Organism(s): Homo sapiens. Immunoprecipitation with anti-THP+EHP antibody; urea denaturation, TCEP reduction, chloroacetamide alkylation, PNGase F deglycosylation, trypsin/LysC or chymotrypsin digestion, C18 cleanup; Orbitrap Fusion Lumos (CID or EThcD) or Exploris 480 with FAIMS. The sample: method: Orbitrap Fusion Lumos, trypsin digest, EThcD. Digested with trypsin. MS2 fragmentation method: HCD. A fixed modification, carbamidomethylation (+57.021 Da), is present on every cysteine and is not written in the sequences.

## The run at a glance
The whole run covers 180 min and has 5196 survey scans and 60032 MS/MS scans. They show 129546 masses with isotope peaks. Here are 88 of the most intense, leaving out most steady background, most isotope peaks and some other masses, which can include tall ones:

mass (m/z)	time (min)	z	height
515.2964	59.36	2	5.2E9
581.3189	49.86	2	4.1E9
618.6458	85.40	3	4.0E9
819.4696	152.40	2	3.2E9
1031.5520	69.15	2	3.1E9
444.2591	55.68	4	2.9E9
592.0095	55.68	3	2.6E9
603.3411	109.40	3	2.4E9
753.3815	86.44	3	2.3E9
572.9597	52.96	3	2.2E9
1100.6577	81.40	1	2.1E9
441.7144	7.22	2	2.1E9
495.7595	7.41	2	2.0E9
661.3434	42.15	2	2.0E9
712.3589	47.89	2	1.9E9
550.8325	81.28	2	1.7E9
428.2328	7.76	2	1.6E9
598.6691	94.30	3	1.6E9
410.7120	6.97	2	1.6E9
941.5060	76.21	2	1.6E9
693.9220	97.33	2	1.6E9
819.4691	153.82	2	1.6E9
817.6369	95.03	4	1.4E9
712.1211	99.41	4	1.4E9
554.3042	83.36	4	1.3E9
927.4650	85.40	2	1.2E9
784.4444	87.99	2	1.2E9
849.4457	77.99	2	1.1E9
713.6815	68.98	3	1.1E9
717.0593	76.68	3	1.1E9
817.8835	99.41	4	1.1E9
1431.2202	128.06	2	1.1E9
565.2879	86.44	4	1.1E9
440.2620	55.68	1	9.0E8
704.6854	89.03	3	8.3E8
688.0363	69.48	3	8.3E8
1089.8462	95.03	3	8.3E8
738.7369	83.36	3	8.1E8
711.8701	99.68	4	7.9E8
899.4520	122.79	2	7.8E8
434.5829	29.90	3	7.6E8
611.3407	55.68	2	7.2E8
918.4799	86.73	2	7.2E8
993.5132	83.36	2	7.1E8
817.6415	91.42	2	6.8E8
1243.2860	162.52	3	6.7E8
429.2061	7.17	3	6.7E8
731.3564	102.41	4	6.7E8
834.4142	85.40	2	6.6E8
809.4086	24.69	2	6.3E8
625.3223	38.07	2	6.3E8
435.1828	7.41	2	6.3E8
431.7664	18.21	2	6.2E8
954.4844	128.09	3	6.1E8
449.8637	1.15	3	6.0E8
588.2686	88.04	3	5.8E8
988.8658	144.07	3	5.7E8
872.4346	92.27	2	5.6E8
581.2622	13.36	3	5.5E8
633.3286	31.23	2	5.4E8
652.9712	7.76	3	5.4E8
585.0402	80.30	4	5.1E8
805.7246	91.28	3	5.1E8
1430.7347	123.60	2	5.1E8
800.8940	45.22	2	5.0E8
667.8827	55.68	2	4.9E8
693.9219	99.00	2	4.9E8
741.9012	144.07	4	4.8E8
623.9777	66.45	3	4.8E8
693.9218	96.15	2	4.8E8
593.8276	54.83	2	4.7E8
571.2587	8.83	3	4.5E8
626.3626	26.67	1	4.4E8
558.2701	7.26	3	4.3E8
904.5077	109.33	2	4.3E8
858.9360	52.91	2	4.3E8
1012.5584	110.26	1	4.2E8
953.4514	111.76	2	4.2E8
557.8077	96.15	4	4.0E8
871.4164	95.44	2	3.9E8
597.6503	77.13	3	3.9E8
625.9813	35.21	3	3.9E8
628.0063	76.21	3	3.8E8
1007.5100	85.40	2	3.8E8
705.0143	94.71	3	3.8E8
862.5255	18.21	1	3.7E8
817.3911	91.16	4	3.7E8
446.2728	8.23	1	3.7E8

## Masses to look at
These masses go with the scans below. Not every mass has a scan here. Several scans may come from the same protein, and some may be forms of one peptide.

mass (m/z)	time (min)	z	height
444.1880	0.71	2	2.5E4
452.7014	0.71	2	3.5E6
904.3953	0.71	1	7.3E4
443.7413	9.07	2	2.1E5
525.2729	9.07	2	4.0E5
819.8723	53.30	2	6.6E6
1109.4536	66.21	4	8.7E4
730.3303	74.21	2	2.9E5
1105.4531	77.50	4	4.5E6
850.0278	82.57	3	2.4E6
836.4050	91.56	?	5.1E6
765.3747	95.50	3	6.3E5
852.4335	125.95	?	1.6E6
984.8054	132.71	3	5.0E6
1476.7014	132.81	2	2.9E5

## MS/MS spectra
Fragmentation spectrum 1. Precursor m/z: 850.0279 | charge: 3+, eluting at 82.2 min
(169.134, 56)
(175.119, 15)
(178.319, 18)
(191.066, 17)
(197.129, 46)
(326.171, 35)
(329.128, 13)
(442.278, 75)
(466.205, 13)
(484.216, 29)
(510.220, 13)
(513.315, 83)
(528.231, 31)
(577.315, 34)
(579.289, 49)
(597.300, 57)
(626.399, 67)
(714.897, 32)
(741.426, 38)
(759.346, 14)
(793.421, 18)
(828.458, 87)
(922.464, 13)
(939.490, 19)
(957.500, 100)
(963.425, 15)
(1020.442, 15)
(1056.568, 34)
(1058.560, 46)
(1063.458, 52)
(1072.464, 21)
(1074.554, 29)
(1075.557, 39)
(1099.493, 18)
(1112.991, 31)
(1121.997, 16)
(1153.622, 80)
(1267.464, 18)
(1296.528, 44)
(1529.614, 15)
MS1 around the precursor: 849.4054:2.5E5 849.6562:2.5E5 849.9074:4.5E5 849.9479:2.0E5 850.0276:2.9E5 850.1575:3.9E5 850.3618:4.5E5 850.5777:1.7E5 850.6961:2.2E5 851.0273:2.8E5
Candidate: CSVQNGLLGCYPDRFGTCQGSGD
Chance of being right: 60%
Protein: IgGFc-binding protein (FCGBP, Q9Y6R7), if the peptide is right
Marked peaks:
y2: 191.066
b3-H2O: 329.128
b7: 759.346
b17++: 963.425
b10-NH3: 1072.464
y12: 1296.528

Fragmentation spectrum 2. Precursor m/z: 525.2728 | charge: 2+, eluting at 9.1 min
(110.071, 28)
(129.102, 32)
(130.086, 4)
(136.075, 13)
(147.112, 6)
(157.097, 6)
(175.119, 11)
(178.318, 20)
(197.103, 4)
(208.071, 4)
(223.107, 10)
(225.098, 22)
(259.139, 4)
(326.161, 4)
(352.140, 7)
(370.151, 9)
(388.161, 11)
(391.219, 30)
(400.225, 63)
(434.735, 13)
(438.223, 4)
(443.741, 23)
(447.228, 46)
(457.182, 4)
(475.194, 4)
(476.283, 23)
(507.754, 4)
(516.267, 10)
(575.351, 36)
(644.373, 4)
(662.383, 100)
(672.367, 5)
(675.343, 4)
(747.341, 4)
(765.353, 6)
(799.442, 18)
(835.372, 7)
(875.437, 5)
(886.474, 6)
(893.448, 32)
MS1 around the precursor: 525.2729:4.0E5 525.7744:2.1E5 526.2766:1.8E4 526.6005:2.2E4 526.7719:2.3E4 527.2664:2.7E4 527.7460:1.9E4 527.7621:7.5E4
Candidate: YSHSVSLTR
Chance of being right: 99%
Protein: IgGFc-binding protein (FCGBP, Q9Y6R7)
Marked peaks:
imm(H): 110.071
imm(Y): 136.075
y1: 175.119
internal SH-CO: 197.103
a2: 223.107
internal SH: 225.098
y2-NH3: 259.139
b3-H2O: 370.151
b3: 388.161
y7-H2O++: 391.219
y7++: 400.225
y8-H2O++: 434.735
y8++: 443.741
b4-H2O: 457.182
b4: 475.194
y4: 476.283
prec-H2O++: 516.267
y5: 575.351
y6-H2O: 644.373
y6: 662.383
y7: 799.442
y8: 886.474

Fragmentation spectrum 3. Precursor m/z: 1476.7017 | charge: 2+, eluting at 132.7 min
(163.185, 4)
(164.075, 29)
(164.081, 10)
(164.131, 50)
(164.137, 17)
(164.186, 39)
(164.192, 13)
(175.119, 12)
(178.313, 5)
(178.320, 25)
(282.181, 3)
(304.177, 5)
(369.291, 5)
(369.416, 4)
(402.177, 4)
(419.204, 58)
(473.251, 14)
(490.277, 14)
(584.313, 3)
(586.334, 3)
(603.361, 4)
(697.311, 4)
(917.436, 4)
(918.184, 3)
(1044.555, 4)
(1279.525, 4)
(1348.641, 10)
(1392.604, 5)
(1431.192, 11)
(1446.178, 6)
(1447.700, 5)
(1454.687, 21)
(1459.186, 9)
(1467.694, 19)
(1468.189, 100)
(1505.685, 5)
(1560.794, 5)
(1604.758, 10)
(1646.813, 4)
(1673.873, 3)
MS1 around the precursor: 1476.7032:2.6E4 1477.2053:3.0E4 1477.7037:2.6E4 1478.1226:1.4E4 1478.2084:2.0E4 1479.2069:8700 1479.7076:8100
Candidate: RFDFMGTCTYLLVGSCGQNAALPAFR
Chance of being right: 90%
Protein: IgGFc-binding protein (FCGBP, Q9Y6R7)
Marked peaks:
y1: 175.119
internal ALP: 282.181
b2: 304.177
b3-NH3: 402.177
b3: 419.204
y4-NH3: 473.251
y4: 490.277
y5-NH3: 586.334
y5: 603.361
b5: 697.311
y10: 1044.555
b10: 1279.525
y13: 1348.641
b11: 1392.604
y14: 1447.700
prec-H2O++: 1467.694
prec-NH3++: 1468.189
b12: 1505.685
y15: 1560.794
b13: 1604.758
y16: 1673.873

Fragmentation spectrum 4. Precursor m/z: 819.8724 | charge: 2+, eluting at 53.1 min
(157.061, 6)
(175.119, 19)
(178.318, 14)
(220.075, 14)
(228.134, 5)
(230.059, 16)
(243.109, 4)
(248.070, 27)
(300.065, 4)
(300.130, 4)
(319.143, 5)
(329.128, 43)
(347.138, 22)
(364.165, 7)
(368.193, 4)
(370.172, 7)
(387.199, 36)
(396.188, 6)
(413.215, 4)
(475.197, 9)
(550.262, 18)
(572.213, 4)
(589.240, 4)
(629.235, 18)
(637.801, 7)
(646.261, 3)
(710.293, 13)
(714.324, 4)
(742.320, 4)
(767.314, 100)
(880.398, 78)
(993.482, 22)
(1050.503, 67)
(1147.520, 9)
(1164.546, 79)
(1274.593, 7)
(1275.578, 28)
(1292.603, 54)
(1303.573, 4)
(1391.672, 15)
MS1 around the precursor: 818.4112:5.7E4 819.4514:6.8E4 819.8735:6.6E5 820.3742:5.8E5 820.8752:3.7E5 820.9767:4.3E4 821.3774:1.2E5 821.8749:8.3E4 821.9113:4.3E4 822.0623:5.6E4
Candidate: CSVQNGLLGCYPDR
Chance of being right: 99%
Protein: IgGFc-binding protein (FCGBP, Q9Y6R7)
Marked peaks:
y1: 175.119
a2: 220.075
internal VQ: 228.134
b2-H2O: 230.059
internal QN: 243.109
b2: 248.070
internal QNG: 300.130
a3: 319.143
b3-H2O: 329.128
b3: 347.138
y3-NH3: 370.172
y3: 387.199
internal QNGL: 413.215
b4: 475.197
y4: 550.262
b5-NH3: 572.213
b5: 589.240
b6-NH3: 629.235
y11-H2O++: 637.801
b6: 646.261
y5: 710.293
b7-NH3: 742.320
y6: 767.314
y7: 880.398
y8: 993.482
y9: 1050.503
y10-NH3: 1147.520
y10: 1164.546
y11-H2O: 1274.593
y11-NH3: 1275.578
y11: 1292.603
y12: 1391.672

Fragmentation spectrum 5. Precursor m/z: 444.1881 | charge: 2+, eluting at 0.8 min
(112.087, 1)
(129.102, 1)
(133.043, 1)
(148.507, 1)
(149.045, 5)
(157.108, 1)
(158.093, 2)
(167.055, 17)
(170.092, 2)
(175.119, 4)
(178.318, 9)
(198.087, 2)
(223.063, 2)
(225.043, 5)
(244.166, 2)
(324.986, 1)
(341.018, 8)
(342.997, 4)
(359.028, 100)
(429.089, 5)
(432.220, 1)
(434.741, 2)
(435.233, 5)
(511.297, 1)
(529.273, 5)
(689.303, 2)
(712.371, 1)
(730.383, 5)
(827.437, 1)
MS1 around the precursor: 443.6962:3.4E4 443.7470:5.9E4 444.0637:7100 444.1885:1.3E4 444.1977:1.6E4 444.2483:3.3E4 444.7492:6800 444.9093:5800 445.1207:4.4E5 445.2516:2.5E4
Candidate: (-17.03)-QSCPAGER
Chance of being right: 90%
Protein: IgGFc-binding protein (FCGBP, Q9Y6R7)
Marked peaks:
imm(R-NH3): 112.087
imm(C(cam)): 133.043
y1-H2O: 157.108
y1-NH3: 158.093
y1: 175.119
y4: 432.220
y5: 529.273
y6: 689.303

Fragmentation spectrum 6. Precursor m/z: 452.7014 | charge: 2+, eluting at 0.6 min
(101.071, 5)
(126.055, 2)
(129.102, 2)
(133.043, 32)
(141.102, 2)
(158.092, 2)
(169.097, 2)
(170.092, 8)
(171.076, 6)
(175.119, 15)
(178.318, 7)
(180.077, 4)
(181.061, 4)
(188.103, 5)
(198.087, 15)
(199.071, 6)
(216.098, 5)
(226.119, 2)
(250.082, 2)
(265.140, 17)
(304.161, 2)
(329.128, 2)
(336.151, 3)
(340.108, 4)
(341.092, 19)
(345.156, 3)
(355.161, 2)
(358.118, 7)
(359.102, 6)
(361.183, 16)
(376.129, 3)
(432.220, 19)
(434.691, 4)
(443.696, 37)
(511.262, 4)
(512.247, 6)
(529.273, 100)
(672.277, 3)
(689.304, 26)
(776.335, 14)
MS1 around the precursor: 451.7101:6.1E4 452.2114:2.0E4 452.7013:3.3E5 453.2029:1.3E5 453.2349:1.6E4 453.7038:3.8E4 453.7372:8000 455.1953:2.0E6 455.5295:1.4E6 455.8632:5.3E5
Relative to scan 5, this peptide measures about 17.03 Da heavier. Recurring here: that scan's y1, y4, y5 and y6.
Candidate: QSCPAGER
Chance of being right: 99%
Protein: IgGFc-binding protein (FCGBP, Q9Y6R7)
Marked peaks:
a1: 101.071
imm(C(cam)): 133.043
internal PA-CO: 141.102
y1-NH3: 158.092
internal PA: 169.097
y1: 175.119
a2: 188.103
b2-H2O: 198.087
b2-NH3: 199.071
b2: 216.098
internal PAG: 226.119
y5++: 265.140
y2: 304.161
internal CPA: 329.128
y6-H2O++: 336.151
y6++: 345.156
internal PAGE: 355.161
b3-H2O: 358.118
b3-NH3: 359.102
y3: 361.183
b3: 376.129
y4: 432.220
prec-H2O++: 443.696
y5-H2O: 511.262
y5-NH3: 512.247
y5: 529.273
y6-NH3: 672.277
y6: 689.304
y7: 776.335

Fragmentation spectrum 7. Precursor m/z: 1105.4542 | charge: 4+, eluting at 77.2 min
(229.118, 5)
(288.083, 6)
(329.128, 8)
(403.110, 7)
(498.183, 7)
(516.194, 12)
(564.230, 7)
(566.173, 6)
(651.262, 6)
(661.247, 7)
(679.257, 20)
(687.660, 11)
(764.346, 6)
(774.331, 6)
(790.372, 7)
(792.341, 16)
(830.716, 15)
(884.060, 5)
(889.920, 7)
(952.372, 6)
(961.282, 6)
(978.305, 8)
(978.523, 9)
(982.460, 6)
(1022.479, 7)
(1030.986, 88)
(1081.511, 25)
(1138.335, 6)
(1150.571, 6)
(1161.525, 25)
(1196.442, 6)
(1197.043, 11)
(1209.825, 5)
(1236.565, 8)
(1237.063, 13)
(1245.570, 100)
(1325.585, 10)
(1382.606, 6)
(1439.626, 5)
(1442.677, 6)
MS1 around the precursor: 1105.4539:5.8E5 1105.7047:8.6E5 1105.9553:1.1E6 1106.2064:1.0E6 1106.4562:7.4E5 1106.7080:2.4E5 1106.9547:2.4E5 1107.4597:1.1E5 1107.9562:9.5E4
Candidate: LDDGDYLCEDGCQNNCPACTPGQAQHYEGDRLCGMLTK
Chance of being right: 99%
Protein: IgGFc-binding protein (FCGBP, Q9Y6R7)
Marked peaks:
b2: 229.118
internal DDG: 288.083
internal CPA: 329.128
internal DDGD: 403.110
b5-H2O: 498.183
b5: 516.194
a6: 651.262
b6-H2O: 661.247
b6: 679.257
y18+++: 687.660
a7: 764.346
b7-H2O: 774.331
y13++: 790.372
b7: 792.341
y22+++: 830.716
y23+++: 884.060
y15++: 889.920
b8: 952.372
y8: 978.523
y17++: 982.460
y18-NH3++: 1022.479
y18++: 1030.986
y19++: 1081.511
y10: 1150.571
y20++: 1161.525
b10: 1196.442
y21++: 1197.043
y31+++: 1209.825
y22-H2O++: 1236.565
y22-NH3++: 1237.063
y22++: 1245.570
y23++: 1325.585
y24++: 1382.606
y25++: 1439.626
y12: 1442.677

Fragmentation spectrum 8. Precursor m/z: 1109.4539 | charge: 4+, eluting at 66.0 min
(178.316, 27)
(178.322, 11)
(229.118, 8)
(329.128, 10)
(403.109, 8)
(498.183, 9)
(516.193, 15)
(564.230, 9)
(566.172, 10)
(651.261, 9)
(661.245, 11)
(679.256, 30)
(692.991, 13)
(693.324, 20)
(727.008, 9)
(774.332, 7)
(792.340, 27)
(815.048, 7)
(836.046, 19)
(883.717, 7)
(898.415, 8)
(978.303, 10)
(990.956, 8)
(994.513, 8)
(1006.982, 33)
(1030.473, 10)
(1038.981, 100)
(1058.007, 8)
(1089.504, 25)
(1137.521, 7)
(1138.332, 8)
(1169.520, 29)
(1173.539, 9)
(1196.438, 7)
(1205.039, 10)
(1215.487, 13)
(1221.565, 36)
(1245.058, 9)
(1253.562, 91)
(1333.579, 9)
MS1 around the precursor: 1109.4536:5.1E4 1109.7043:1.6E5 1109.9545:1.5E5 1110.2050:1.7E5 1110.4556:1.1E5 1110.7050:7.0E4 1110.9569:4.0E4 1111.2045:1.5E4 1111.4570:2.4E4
Relative to scan 7, this peptide measures about 16.00 Da heavier. The peaks in common include that scan's b2, b5, b6, b7 and b10. Moved by the same mass, divided by the ion's charge: scan 7's y8 to 994.513, y18++ to 1038.981, y18+++ to 692.991, y19++ to 1089.504, y20++ to 1169.520.
Candidate: LDDGDYLCEDGCQNNCPACTPGQAQHYEGDRLCGM(+15.99)LTK
Chance of being right: 90%
Protein: IgGFc-binding protein (FCGBP, Q9Y6R7)
Marked peaks:
b2: 229.118
internal CPA: 329.128
internal DDGD: 403.109
b5-H2O: 498.183
b5: 516.193
a6: 651.261
b6-H2O: 661.245
b6: 679.256
y18+++: 692.991
y18+++ M+1: 693.324
b7-H2O: 774.332
b7: 792.340
y22+++: 836.046
y8: 994.513
y18-CH4SO++: 1006.982
y18-NH3++: 1030.473
y18++: 1038.981
y19++: 1089.504
y20-CH4SO++: 1137.521
y20++: 1169.520
b10: 1196.438
y21++: 1205.039
y22-CH4SO++: 1221.565
y22-NH3++: 1245.058
y22++: 1253.562
y23++: 1333.579

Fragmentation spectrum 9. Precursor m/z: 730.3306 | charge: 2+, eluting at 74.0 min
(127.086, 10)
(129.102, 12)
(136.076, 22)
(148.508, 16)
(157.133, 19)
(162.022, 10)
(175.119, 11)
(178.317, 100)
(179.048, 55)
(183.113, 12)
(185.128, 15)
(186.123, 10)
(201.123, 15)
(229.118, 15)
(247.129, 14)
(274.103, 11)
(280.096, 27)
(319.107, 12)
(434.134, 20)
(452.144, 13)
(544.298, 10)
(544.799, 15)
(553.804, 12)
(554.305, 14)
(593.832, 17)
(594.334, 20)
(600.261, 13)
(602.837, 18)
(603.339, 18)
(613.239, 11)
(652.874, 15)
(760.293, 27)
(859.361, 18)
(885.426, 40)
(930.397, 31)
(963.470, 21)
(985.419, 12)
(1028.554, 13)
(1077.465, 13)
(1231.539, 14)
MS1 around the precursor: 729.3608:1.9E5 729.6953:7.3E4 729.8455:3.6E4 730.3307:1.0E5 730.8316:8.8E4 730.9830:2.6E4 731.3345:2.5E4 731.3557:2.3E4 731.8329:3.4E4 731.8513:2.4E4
Candidate: LDGPFAVCHDTLD
Chance of being right: 99%
Protein: IgGFc-binding protein (FCGBP, Q9Y6R7)
Marked peaks:
a2: 201.123
b2: 229.118
y2: 247.129
y5: 600.261
y6: 760.293
y7: 859.361
y8: 930.397
y9: 1077.465
y11: 1231.539

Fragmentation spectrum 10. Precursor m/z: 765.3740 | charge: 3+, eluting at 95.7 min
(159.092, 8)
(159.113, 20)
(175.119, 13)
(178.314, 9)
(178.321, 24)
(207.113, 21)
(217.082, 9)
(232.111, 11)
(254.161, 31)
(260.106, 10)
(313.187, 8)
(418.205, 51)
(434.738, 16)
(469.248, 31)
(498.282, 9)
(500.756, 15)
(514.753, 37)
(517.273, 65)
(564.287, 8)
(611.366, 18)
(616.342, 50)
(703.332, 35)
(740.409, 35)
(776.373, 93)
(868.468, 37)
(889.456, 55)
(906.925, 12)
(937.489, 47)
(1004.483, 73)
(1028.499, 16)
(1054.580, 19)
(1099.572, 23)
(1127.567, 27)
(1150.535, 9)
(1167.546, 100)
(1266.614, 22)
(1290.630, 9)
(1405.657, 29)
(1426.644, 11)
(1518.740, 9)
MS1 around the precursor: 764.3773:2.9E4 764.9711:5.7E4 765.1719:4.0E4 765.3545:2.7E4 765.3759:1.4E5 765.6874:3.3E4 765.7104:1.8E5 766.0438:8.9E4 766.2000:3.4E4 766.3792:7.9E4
Candidate: PRPFLEQCVYDLCVVGGER
Chance of being right: 99%
Protein: IgGFc-binding protein (FCGBP, Q9Y6R7)
Marked peaks:
y1: 175.119
internal CV-CO: 232.111
b2: 254.161
internal CV: 260.106
internal VVGG: 313.187
y4: 418.205
b7++: 434.738
b4: 498.282
b8++: 514.753
y5: 517.273
b9++: 564.287
b5: 611.366
y6: 616.342
b11++: 703.332
b6: 740.409
y7: 776.373
b7: 868.468
y8: 889.456
y9: 1004.483
b8: 1028.499
a9: 1099.572
b9: 1127.567
y10: 1167.546
y11: 1266.614
b10: 1290.630
b11: 1405.657
y12: 1426.644
b12: 1518.740

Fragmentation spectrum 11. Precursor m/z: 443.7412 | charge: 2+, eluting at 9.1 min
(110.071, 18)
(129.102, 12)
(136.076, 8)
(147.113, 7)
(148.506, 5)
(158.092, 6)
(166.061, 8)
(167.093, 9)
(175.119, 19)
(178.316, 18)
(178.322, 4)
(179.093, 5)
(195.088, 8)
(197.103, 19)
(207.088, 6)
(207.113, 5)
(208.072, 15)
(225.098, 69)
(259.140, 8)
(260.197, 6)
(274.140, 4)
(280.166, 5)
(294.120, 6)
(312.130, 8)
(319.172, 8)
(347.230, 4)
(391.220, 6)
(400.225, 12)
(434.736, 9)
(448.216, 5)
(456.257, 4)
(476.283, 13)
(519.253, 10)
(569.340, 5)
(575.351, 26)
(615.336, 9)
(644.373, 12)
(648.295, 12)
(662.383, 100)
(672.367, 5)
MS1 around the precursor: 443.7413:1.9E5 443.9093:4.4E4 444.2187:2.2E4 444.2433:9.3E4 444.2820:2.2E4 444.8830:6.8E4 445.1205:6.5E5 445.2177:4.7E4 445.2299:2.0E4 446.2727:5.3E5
Compared with scan 2, the neutral mass is about 163.06 Da lighter. The two peak together, so the shorter may have broken off the longer in the ion source. Shared peaks include that scan's y1, y4, y5, y6 and y7++. Shifted by that mass: that scan's b3 to 225.098 (b2 here), b4 to 312.130 (b3 here).
Candidate: SHSVSLTR
Chance of being right: 99%
Protein: IgGFc-binding protein (FCGBP, Q9Y6R7)
Marked peaks:
imm(H): 110.071
y1-NH3: 158.092
y1: 175.119
a2: 197.103
b2-H2O: 207.088
b2: 225.098
y2-NH3: 259.140
internal SVS: 274.140
b3-H2O: 294.120
b3: 312.130
y7-H2O++: 391.220
y7++: 400.225
prec-H2O++: 434.736
y4: 476.283
y5: 575.351
y6-H2O: 644.373
y6: 662.383

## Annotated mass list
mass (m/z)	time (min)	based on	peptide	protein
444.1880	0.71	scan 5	(-17.03)-QSCPAGER	FCGBP
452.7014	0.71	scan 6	QSCPAGER	FCGBP
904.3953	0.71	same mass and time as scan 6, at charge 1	QSCPAGER	FCGBP
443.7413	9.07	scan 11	SHSVSLTR	FCGBP
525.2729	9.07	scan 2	YSHSVSLTR	FCGBP
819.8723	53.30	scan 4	CSVQNGLLGCYPDR	FCGBP
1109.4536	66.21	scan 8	LDDGDYLCEDGCQNNCPACTPGQAQHYEGDRLCGM(+15.99)LTK	FCGBP
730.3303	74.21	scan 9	LDGPFAVCHDTLD	FCGBP
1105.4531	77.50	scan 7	LDDGDYLCEDGCQNNCPACTPGQAQHYEGDRLCGMLTK	FCGBP
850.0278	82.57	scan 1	CSVQNGLLGCYPDRFGTCQGSGD (uncertain)	FCGBP, if the peptide is right
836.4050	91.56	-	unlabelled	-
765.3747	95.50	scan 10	PRPFLEQCVYDLCVVGGER	FCGBP
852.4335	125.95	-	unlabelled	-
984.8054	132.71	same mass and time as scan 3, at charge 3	RFDFMGTCTYLLVGSCGQNAALPAFR	FCGBP
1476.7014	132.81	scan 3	RFDFMGTCTYLLVGSCGQNAALPAFR	FCGBP

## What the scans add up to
- Scans 2, 3, 4, 5, 6, 7, 8, 9, 10 and 11: 8 peptides of IgGFc-binding protein (FCGBP, Q9Y6R7). These scans cover residues 536-544, 642-711, 839-860 and 879-904 of its 5405 residues. Scan 1 may belong here too.